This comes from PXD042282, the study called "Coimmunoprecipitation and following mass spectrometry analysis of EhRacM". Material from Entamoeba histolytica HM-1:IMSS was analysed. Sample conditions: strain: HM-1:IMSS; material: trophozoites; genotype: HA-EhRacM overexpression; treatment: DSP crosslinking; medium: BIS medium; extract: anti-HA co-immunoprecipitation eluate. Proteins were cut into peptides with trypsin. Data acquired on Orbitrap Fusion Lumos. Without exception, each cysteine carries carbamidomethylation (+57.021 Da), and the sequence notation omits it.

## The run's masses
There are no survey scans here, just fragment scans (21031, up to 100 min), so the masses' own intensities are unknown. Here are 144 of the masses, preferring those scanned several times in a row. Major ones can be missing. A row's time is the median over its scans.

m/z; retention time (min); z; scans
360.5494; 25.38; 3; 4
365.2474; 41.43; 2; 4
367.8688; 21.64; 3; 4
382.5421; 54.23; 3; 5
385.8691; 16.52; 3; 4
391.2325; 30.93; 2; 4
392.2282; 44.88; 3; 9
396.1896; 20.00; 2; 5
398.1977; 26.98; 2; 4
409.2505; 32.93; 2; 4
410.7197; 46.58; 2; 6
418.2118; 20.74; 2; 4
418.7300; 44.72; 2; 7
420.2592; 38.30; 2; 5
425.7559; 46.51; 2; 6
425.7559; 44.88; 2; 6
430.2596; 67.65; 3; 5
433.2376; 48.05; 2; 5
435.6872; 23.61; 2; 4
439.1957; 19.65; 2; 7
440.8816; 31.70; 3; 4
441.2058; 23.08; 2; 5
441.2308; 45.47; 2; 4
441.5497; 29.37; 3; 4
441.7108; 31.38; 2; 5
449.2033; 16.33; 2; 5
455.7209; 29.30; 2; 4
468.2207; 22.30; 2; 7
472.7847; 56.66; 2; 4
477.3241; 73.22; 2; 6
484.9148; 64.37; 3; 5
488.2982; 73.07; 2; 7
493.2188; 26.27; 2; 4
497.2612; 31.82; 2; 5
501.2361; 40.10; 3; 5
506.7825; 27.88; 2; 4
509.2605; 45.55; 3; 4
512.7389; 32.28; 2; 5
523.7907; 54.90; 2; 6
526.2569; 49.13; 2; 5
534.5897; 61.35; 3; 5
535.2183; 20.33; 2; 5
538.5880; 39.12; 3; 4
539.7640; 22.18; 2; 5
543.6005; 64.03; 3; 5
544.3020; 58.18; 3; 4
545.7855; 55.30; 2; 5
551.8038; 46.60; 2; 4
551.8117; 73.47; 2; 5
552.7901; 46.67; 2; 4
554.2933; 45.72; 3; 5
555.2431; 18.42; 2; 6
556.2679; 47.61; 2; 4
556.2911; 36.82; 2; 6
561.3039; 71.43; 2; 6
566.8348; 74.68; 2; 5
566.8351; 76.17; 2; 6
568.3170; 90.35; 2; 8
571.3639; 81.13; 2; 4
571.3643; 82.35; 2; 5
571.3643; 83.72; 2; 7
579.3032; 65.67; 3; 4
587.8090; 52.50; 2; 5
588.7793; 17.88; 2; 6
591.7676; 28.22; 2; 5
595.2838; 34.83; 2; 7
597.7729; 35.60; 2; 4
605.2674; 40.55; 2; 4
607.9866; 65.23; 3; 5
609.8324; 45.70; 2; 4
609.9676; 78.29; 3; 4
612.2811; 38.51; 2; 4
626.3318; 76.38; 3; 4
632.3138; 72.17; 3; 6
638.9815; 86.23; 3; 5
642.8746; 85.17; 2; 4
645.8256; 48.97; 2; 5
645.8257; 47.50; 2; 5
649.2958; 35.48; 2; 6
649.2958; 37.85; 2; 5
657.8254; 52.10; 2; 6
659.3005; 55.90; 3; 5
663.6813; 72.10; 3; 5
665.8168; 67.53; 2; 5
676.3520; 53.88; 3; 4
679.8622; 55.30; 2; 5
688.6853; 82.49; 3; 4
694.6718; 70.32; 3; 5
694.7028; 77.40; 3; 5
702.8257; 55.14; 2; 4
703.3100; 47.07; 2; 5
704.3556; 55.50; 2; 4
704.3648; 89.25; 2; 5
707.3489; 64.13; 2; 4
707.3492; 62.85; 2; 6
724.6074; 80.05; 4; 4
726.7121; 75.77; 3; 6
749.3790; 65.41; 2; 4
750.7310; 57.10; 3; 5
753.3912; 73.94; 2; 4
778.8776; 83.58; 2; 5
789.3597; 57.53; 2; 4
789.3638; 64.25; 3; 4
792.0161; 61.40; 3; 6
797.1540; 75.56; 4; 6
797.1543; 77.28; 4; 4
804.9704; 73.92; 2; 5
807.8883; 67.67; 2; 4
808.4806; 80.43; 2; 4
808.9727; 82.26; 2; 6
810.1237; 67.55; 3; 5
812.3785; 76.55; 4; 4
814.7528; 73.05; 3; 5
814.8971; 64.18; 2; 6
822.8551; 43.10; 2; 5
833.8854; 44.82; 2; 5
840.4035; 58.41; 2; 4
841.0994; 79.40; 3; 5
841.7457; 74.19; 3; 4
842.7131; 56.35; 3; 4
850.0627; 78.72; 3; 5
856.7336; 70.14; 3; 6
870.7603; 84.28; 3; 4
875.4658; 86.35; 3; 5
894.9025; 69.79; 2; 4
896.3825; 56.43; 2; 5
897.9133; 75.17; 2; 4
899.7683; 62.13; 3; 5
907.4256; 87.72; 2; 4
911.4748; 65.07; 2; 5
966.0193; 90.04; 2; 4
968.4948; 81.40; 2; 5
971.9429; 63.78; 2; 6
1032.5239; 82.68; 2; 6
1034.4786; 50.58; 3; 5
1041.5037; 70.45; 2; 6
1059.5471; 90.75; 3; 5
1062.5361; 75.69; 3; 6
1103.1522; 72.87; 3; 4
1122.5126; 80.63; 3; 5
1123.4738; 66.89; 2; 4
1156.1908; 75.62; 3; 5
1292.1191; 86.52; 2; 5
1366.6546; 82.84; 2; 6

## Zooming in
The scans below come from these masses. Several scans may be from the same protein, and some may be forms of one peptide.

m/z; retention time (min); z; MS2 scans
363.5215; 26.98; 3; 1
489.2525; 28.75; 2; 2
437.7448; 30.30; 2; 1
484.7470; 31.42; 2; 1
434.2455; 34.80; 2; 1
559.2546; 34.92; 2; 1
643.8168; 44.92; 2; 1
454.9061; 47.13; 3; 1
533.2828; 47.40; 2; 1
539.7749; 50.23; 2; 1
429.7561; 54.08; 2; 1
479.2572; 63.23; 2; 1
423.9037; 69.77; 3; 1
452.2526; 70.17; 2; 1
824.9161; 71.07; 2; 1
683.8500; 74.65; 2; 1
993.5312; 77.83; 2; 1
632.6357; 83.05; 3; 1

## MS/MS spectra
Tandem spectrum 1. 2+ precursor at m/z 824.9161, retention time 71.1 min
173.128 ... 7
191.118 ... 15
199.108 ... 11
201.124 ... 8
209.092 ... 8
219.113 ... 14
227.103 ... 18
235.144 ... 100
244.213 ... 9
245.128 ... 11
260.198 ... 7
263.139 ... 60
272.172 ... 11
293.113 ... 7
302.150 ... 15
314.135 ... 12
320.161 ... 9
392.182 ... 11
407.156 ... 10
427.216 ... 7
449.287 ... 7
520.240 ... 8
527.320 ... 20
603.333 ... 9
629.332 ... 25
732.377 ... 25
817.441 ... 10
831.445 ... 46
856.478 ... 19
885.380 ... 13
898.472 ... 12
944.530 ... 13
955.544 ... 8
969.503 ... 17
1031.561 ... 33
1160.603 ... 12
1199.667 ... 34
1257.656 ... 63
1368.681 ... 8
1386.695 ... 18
Best candidate: YVEPESIVEDDIIK - 90%
From: Pep3/Vps18 beta-propeller domain-containing protein (EHI_040650, C4M5P4)
Ion assignments: 235.144 is a2, 1257.656 is y11, 263.139 is b2, 831.445 is y7, 1031.561 is y9, 732.377 is y6, 629.332 is y11^2+, 227.103 is int. EP, 1386.695 is y12, 944.530 is y8, 314.135 is int. PES, 1160.603 is y10, 245.128 is b2-H2O, 392.182 is b3, 199.108 is int. EP-CO, 603.333 is y5, 201.124 is int. SI, 1368.681 is y12-H2O, 209.092 is int. EP-H2O, 260.198 is y2, 427.216 is int. PESI, 173.128 is int. SI-CO

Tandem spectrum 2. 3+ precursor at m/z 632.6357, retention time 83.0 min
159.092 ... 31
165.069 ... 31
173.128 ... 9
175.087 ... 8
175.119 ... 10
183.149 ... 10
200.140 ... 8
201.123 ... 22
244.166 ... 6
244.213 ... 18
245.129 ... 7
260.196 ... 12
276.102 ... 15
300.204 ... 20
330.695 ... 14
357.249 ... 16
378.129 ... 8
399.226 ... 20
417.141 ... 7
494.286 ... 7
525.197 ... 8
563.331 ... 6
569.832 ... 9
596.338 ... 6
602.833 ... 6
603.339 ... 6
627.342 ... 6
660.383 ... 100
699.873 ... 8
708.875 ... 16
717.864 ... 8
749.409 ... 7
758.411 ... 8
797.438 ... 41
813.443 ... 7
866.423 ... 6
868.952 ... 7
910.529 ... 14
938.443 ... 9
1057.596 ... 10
Best candidate: M(ox)QWDDFFIHPFIQR - 99%
From: Serine/threonine kinase 3, putative (EHI_162340, B1N4A5)
Ion assignments: 660.383 is y5, 797.438 is y6, 159.092 is imm(W), 399.226 is y6^2+, 276.102 is b2, 910.529 is y7, 330.695 is y5^2+, 175.119 is y1, 1057.596 is y8, 525.197 is int. DDFF, 717.864 is y11^2+, 378.129 is int. DDF, 417.141 is int. WDD, 245.129 is int. PF, 603.339 is y9^2+ 13C, 563.331 is y4, 866.423 is y13-NH3^2+, 602.833 is y9^2+

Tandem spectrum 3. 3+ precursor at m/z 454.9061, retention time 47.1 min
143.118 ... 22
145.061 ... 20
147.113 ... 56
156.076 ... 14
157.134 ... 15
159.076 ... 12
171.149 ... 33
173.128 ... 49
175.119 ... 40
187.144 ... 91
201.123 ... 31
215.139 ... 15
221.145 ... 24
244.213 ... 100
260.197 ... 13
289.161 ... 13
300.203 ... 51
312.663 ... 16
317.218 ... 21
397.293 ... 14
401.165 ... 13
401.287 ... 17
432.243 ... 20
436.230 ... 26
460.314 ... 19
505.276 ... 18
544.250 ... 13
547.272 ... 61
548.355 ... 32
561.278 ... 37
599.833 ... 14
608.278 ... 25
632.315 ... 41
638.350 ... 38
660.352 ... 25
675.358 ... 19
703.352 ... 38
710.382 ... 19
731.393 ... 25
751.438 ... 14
Best candidate: QRFEAAIDDGIK - 99%
From: Pep3/Vps18 beta-propeller domain-containing protein (EHI_040650, C4M5P4)
Ion assignments: 547.272 is y5, 147.113 is y1, 632.315 is b5, 703.352 is b6, 561.278 is b4, 731.393 is y7, 660.352 is y6, 317.218 is y3, 675.358 is a6, 401.165 is int. IDDG, 260.197 is y2, 544.250 is b4-NH3

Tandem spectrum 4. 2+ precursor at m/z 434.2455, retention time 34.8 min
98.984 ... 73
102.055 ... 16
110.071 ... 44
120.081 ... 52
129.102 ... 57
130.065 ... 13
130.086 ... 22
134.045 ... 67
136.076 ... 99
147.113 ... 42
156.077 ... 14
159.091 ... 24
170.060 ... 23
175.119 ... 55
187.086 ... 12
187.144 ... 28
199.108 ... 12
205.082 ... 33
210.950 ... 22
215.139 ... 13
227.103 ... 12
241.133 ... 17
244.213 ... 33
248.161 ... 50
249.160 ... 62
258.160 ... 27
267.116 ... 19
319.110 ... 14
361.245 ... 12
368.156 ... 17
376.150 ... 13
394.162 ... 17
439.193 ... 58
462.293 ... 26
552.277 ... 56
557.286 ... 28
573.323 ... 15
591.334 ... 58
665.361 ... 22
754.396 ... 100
Best candidate: IYETITK - 99%
From: Pep3/Vps18 beta-propeller domain-containing protein (EHI_040650, C4M5P4)
Ion assignments: 754.396 is y6, 136.076 is imm(Y), 249.160 is a2, 591.334 is y5, 129.102 is y1-H2O, 248.161 is y2, 147.113 is y1, 462.293 is y4, 130.086 is y1-NH3, 394.162 is int. YET, 102.055 is imm(E), 573.323 is y5-H2O, 376.150 is int. YET-H2O, 361.245 is y3
Probable second peptide in the scan: TEHAILAD (2+), giving 134.045 is y1, 205.082 is y2, 368.156 is b3, 439.193 is b4, 552.277 is b5, 665.361 is b6

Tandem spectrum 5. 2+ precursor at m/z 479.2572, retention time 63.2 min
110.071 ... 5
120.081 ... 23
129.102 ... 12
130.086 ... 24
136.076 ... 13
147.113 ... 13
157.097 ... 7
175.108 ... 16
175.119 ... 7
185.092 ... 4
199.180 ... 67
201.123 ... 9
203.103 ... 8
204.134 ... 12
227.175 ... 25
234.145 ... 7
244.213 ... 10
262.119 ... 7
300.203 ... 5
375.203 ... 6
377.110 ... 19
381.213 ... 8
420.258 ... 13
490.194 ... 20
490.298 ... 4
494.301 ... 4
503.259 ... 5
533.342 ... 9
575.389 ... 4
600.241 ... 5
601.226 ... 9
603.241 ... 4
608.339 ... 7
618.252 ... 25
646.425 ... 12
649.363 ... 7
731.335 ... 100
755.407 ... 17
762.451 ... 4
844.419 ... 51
Best candidate: TTFNLFSK - 99%
From: Ras guanine nucleotide exchange factor glfB-like C-terminal domain-containing protein (EHI_009560, C4LZ31)
Ion assignments: 130.086 is y1-NH3, 120.081 is imm(F), 755.407 is y6, 175.108 is a2, 147.113 is y1, 129.102 is y1-H2O, 381.213 is y3, 203.103 is b2, 608.339 is y5, 234.145 is y2, 375.203 is int. FNL, 494.301 is y4, 185.092 is b2-H2O

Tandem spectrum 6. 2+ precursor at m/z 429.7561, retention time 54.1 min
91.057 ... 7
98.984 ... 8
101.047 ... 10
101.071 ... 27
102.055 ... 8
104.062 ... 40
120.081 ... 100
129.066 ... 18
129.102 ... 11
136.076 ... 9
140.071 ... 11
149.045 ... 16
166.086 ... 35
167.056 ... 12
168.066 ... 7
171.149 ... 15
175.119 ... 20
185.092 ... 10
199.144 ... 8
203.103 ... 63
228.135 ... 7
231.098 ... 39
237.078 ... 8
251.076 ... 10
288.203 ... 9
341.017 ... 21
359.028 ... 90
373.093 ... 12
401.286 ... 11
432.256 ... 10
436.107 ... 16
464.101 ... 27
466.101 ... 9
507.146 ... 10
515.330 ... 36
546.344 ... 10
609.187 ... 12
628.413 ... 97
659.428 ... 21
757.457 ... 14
Best candidate: TELNLLR - 99%
From: Pep3/Vps18 beta-propeller domain-containing protein (EHI_040650, C4M5P4)
Ion assignments: 628.413 is y5, 203.103 is a2, 231.098 is b2, 515.330 is y4, 175.119 is y1, 757.457 is y6, 401.286 is y3, 288.203 is y2, 102.055 is imm(E)

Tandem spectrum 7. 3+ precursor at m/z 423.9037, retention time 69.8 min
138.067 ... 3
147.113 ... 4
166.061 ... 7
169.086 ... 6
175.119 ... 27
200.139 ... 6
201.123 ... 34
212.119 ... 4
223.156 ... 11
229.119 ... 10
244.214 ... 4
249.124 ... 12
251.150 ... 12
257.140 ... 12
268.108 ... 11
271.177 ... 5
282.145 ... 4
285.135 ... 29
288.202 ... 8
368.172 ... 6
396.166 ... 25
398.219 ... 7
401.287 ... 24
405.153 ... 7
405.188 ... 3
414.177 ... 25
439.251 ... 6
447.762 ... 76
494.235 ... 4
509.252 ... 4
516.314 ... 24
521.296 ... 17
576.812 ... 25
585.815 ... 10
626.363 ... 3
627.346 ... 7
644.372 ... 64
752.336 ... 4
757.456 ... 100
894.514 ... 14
Best candidate: VEFHLQDLIR - 99%
From: Serine/threonine kinase 3, putative (EHI_162340, B1N4A5)
Ion assignments: 757.456 is y6, 447.762 is y7^2+, 644.372 is y5, 201.123 is a2, 285.135 is int. FH, 175.119 is y1, 414.177 is int. EFH, 576.812 is y9-H2O^2+, 396.166 is int. EFH-H2O, 516.314 is y4, 401.287 is y3, 521.296 is y8^2+, 894.514 is y7, 257.140 is int. FH-CO, 251.150 is int. HL, 223.156 is int. HL-CO, 585.815 is y9^2+, 229.119 is b2, 288.202 is y2, 398.219 is int. FHL, 627.346 is y5-NH3, 439.251 is y7-NH3^2+, 271.177 is y2-NH3, 494.235 is int. HLQD, 626.363 is y5-H2O

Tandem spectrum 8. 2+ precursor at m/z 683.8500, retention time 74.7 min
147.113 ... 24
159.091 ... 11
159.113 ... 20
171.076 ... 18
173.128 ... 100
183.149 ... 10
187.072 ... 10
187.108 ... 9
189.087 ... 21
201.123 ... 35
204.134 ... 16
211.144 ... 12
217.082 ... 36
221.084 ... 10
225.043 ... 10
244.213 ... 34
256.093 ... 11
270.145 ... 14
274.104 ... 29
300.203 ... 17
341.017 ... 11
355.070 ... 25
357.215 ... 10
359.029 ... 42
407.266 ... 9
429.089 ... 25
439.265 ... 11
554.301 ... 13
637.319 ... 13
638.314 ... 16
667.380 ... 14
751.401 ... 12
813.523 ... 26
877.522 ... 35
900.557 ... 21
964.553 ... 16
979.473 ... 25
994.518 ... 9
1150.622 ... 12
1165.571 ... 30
Best candidate: TDGESPIIM(ox)FLK - 99%
From: Ras guanine nucleotide exchange factor glfB-like C-terminal domain-containing protein (EHI_009560, C4LZ31)
Ion assignments: 217.082 is b2, 877.522 is y7, 274.104 is b3, 813.523 is y7-CH4SO, 147.113 is y1, 189.087 is a2, 900.557 is y8-CH4SO, 964.553 is y8, 667.380 is y5, 554.301 is y4, 1150.622 is y10, 439.265 is y7^2+, 256.093 is b3-H2O, 407.266 is y3

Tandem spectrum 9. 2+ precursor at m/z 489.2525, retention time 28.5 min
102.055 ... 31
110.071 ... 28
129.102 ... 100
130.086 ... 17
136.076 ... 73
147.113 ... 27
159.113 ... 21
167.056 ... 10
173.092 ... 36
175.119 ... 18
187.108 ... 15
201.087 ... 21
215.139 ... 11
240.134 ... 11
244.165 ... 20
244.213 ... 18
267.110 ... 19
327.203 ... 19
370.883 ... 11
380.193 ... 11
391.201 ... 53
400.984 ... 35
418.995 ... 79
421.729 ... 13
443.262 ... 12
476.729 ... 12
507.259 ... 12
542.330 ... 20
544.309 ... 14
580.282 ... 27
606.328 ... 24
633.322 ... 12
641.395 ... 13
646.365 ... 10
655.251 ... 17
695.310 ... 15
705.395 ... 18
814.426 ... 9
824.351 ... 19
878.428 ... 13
Best candidate: VSSALEPM(ox)K - 99%
From: Ras guanine nucleotide exchange factor glfB-like C-terminal domain-containing protein (EHI_009560, C4LZ31)
Ion assignments: 129.102 is y1-H2O, 391.201 is y3, 102.055 is imm(E), 147.113 is y1, 159.113 is a2, 327.203 is y3-CH4SO, 130.086 is y1-NH3, 187.108 is b2, 878.428 is y8, 633.322 is y5, 814.426 is y8-CH4SO

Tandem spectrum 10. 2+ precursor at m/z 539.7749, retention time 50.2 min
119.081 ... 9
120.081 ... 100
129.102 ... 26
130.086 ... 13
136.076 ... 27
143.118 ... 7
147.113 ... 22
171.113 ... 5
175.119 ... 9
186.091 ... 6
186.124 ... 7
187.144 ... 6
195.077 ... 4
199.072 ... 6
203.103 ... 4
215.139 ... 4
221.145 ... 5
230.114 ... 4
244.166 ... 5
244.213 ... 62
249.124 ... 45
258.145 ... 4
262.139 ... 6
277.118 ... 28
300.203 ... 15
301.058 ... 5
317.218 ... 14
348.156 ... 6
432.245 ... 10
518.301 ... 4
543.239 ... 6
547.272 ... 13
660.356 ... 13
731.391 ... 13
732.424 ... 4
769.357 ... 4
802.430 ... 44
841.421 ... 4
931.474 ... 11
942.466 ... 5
Relative to scan 3, this peptide measures about 284.16 Da lighter. Shared peaks include scan 3's y1, y3, y5, y6 and y7. Moved by the same mass: that scan's b4 to 277.118 (b2 here), b5 to 348.156 (b3 here).
Best candidate: FEAAIDDGIK - 99%
From: Pep3/Vps18 beta-propeller domain-containing protein (EHI_040650, C4M5P4)
Ion assignments: 120.081 is imm(F), 249.124 is a2, 802.430 is y8, 277.118 is b2, 129.102 is y1-H2O, 147.113 is y1, 317.218 is y3, 547.272 is y5, 731.391 is y7, 130.086 is y1-NH3, 660.356 is y6, 931.474 is y9, 432.245 is y4, 143.118 is int. GI-CO, 348.156 is b3, 171.113 is int. GI

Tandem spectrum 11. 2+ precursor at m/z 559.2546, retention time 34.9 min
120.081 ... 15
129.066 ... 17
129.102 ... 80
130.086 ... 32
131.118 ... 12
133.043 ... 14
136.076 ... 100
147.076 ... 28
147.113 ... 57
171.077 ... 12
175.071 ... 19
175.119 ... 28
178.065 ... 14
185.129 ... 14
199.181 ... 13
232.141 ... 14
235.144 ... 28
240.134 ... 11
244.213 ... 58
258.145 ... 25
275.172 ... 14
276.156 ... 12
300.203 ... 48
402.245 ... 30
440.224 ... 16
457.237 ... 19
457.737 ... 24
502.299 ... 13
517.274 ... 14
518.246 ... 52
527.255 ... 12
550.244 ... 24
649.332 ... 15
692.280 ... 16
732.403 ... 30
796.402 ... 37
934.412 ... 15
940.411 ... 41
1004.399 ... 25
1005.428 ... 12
Best candidate: SSM(ox)FM(ox)NLQK - 99%
From: Pep3/Vps18 beta-propeller domain-containing protein (EHI_040650, C4M5P4)
Ion assignments: 129.102 is y1-H2O, 147.113 is y1, 796.402 is y6, 130.086 is y1-NH3, 732.403 is y6-CH4SO, 147.076 is a2, 258.145 is y2-NH3, 550.244 is p-H2O^2+, 175.071 is b2, 120.081 is imm(F), 649.332 is y5, 275.172 is y2, 502.299 is y4, 527.255 is p-CH4SO^2+

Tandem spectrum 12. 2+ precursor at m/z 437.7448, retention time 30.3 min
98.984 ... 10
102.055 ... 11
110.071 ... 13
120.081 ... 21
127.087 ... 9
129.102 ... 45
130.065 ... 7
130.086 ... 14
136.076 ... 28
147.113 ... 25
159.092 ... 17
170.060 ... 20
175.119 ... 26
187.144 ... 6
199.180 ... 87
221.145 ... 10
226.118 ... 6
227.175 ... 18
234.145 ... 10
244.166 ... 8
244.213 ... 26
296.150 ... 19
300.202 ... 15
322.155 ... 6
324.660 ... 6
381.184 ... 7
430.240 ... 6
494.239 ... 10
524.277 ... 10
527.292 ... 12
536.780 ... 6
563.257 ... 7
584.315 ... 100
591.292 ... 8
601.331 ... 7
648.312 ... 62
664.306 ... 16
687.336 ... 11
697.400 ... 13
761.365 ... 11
Best candidate: IIGPATM(ox)R - 99%
From: Ras guanine nucleotide exchange factor glfB-like C-terminal domain-containing protein (EHI_009560, C4LZ31)
Ion assignments: 584.315 is y6-CH4SO, 199.180 is a2, 648.312 is y6, 175.119 is y1, 296.150 is y5^2+, 227.175 is b2, 697.400 is y7-CH4SO, 527.292 is y5-CH4SO, 494.239 is y4, 591.292 is y5, 226.118 is int. GPA, 322.155 is y2, 324.660 is y6^2+, 430.240 is y4-CH4SO

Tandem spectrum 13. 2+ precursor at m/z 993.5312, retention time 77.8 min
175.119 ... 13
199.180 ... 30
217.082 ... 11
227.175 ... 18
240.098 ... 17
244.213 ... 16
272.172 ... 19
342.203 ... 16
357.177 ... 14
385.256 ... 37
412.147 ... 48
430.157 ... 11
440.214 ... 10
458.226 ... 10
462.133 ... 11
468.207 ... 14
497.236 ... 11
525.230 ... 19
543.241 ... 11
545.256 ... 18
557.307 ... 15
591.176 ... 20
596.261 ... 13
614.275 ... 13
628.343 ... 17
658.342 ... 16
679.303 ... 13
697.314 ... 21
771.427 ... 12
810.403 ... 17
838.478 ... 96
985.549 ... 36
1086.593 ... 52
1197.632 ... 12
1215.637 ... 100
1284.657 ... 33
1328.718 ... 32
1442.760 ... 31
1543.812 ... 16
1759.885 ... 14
Best candidate: IIDTTNIETFPIAGDLPR - 99%
From: Ras guanine nucleotide exchange factor glfB-like C-terminal domain-containing protein (EHI_009560, C4LZ31)
Ion assignments: 1215.637 is y11, 838.478 is y8, 1086.593 is y10, 385.256 is y3, 985.549 is y9, 1328.718 is y12, 1442.760 is y13, 199.180 is a2, 272.172 is y2, 227.175 is b2, 628.343 is y6, 342.203 is b3, 1543.812 is y14, 658.342 is b6, 557.307 is y5, 1759.885 is y16, 357.177 is int. NIE, 175.119 is y1, 771.427 is b7, 1197.632 is y11-H2O, 217.082 is int. DT, 458.226 is int. TNIE

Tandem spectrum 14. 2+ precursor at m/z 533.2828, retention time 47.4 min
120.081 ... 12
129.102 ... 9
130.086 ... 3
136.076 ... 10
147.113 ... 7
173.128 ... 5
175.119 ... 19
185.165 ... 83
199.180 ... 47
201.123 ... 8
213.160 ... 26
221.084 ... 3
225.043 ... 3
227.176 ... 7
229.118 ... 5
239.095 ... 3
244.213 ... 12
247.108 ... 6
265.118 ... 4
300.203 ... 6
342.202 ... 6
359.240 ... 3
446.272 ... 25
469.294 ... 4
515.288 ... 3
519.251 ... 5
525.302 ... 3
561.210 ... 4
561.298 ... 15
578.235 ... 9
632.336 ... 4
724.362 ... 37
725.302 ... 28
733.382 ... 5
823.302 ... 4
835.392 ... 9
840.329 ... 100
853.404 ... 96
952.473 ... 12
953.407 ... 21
Best candidate: LVEYDSALR - 99%
From: Pep3/Vps18 beta-propeller domain-containing protein (EHI_040650, C4M5P4)
Ion assignments: 853.404 is y7, 185.165 is a2, 724.362 is y6, 213.160 is b2, 446.272 is y4, 175.119 is y1, 561.298 is y5, 952.473 is y8, 136.076 is imm(Y), 835.392 is y7-H2O, 201.123 is int. VE-CO, 342.202 is b3, 229.118 is int. VE, 359.240 is y3

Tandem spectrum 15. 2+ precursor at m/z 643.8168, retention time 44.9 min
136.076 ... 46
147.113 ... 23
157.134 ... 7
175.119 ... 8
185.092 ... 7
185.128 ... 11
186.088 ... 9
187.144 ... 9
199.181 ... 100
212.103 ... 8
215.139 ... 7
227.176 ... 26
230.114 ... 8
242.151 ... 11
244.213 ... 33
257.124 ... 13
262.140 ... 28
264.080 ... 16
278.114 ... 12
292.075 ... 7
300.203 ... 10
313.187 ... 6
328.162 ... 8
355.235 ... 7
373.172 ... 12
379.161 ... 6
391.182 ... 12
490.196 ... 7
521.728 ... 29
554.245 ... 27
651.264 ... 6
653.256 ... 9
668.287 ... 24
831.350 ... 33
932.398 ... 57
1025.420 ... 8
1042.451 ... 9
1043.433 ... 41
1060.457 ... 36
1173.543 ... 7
Best candidate: LLQTYNYEDK - 99%
From: Pep3/Vps18 beta-propeller domain-containing protein (EHI_040650, C4M5P4)
Ion assignments: 199.181 is a2, 932.398 is y7, 136.076 is imm(Y), 1043.433 is y8-NH3, 1060.457 is y8, 831.350 is y6, 521.728 is y8-H2O^2+, 262.140 is y2, 554.245 is y4, 227.176 is b2, 668.287 is y5, 147.113 is y1, 391.182 is y3, 278.114 is int. YN, 373.172 is y3-H2O, 242.151 is int. LQ, 1042.451 is y8-H2O, 212.103 is int. QT-H2O, 230.114 is int. QT, 1173.543 is y9, 355.235 is b3, 379.161 is int. TYN, 651.264 is y5-NH3

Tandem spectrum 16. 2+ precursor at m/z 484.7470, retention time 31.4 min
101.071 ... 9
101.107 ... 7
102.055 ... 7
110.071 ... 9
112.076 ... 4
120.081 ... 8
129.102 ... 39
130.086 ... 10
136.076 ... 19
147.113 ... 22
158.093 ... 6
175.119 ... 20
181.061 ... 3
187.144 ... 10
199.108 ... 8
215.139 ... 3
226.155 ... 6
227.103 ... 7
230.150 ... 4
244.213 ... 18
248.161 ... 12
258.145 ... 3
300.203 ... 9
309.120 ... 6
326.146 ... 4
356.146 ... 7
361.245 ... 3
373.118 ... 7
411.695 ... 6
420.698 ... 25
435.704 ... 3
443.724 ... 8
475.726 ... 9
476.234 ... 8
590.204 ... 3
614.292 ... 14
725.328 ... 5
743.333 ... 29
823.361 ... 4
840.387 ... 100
Best candidate: KPEEYFR - 99%
From: Ras guanine nucleotide exchange factor glfB-like C-terminal domain-containing protein (EHI_009560, C4LZ31)
Ion assignments: 840.387 is y6, 743.333 is y5, 420.698 is y6^2+, 175.119 is y1, 136.076 is imm(Y), 614.292 is y4, 120.081 is imm(F), 199.108 is int. PE-CO, 476.234 is p-NH3^2+, 101.107 is a1, 227.103 is int. PE, 102.055 is imm(E), 356.146 is int. PEE, 411.695 is y6-H2O^2+, 158.093 is y1-NH3, 226.155 is b2, 725.328 is y5-H2O, 823.361 is y6-NH3

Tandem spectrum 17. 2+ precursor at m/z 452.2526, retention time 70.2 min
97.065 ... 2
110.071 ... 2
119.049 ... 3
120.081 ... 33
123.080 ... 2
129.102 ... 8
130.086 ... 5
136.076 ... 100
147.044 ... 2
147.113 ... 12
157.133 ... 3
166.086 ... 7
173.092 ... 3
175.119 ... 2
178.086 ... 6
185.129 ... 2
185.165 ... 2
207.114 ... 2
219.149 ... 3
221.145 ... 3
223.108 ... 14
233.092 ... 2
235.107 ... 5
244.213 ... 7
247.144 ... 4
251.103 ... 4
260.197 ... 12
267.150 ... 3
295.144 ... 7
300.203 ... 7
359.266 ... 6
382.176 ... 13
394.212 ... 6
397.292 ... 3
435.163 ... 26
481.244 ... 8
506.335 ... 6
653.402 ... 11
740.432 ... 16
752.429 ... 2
Best candidate: YSFFVIK - 99%
From: Serine/threonine kinase 3, putative (EHI_162340, B1N4A5)
Ion assignments: 136.076 is imm(Y), 120.081 is imm(F), 740.432 is y6, 223.108 is a2, 382.176 is int. SFF, 147.113 is y1, 260.197 is y2, 653.402 is y5, 129.102 is y1-H2O, 481.244 is int. SFFV, 295.144 is int. FF, 506.335 is y4, 394.212 is int. FFV, 359.266 is y3, 235.107 is int. SF, 130.086 is y1-NH3, 251.103 is b2, 247.144 is int. FV, 219.149 is int. FV-CO, 267.150 is int. FF-CO, 233.092 is b2-H2O, 207.114 is int. SF-CO

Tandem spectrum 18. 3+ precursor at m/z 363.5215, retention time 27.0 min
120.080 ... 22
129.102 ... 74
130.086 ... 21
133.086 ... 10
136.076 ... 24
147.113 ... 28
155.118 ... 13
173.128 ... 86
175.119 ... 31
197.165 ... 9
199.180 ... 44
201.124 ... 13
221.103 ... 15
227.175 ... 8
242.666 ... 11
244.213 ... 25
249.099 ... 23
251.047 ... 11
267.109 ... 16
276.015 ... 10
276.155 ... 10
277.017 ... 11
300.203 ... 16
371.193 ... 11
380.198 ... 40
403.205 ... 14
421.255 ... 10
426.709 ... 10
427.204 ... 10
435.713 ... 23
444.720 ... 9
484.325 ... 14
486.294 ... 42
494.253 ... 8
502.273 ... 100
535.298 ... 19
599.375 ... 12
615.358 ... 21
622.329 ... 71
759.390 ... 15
Best candidate: TVEHSNFVR - 99%
From: Serine/threonine kinase 3, putative (EHI_162340, B1N4A5)
Ion assignments: 173.128 is a2, 622.329 is y5, 380.198 is y6^2+, 175.119 is y1, 435.713 is y7-H2O^2+, 120.080 is imm(F), 535.298 is y4, 759.390 is y6, 201.124 is b2, 371.193 is y6-H2O^2+, 421.255 is y3, 444.720 is y7^2+, 494.253 is y8^2+

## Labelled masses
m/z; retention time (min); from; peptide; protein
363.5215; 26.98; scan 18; TVEHSNFVR; Serine/threonine kinase 3, putative (B1N4A5)
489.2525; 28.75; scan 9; VSSALEPM(ox)K; Ras guanine nucleotide exchange factor glfB-like C-terminal domain-containing protein (C4LZ31)
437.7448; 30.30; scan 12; IIGPATM(ox)R; Ras guanine nucleotide exchange factor glfB-like C-terminal domain-containing protein (C4LZ31)
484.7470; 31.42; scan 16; KPEEYFR; Ras guanine nucleotide exchange factor glfB-like C-terminal domain-containing protein (C4LZ31)
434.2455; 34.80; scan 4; IYETITK; Pep3/Vps18 beta-propeller domain-containing protein (C4M5P4)
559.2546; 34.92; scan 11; SSM(ox)FM(ox)NLQK; Pep3/Vps18 beta-propeller domain-containing protein (C4M5P4)
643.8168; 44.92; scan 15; LLQTYNYEDK; Pep3/Vps18 beta-propeller domain-containing protein (C4M5P4)
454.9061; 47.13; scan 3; QRFEAAIDDGIK; Pep3/Vps18 beta-propeller domain-containing protein (C4M5P4)
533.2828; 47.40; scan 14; LVEYDSALR; Pep3/Vps18 beta-propeller domain-containing protein (C4M5P4)
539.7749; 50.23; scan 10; FEAAIDDGIK; Pep3/Vps18 beta-propeller domain-containing protein (C4M5P4)
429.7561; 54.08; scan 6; TELNLLR; Pep3/Vps18 beta-propeller domain-containing protein (C4M5P4)
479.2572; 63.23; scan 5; TTFNLFSK; Ras guanine nucleotide exchange factor glfB-like C-terminal domain-containing protein (C4LZ31)
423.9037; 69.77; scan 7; VEFHLQDLIR; Serine/threonine kinase 3, putative (B1N4A5)
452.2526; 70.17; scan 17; YSFFVIK; Serine/threonine kinase 3, putative (B1N4A5)
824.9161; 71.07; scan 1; YVEPESIVEDDIIK; Pep3/Vps18 beta-propeller domain-containing protein (C4M5P4)
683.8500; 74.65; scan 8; TDGESPIIM(ox)FLK; Ras guanine nucleotide exchange factor glfB-like C-terminal domain-containing protein (C4LZ31)
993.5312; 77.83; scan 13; IIDTTNIETFPIAGDLPR; Ras guanine nucleotide exchange factor glfB-like C-terminal domain-containing protein (C4LZ31)
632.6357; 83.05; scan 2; M(ox)QWDDFFIHPFIQR; Serine/threonine kinase 3, putative (B1N4A5)

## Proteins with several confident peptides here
- Scans 1, 3, 4, 6, 10, 11, 14 and 15: 8 peptides of Pep3/Vps18 beta-propeller domain-containing protein (EHI_040650, C4M5P4). These scans cover residues 924-937, 948-956, 966-996, 1049-1055 and 1121-1127 of its 1225 residues.
- Scans 2, 7, 17 and 18: 4 peptides of Serine/threonine kinase 3, putative (EHI_162340, B1N4A5). These scans cover residues 40-46, 70-78, 261-274 and 544-553 of its 607 residues.
- Scans 5, 8, 9, 12, 13 and 16: 6 peptides of Ras guanine nucleotide exchange factor glfB-like C-terminal domain-containing protein (EHI_009560, C4LZ31). These scans cover residues 6-13, 68-85, 185-196, 202-209, 252-258 and 298-306 of its 317 residues.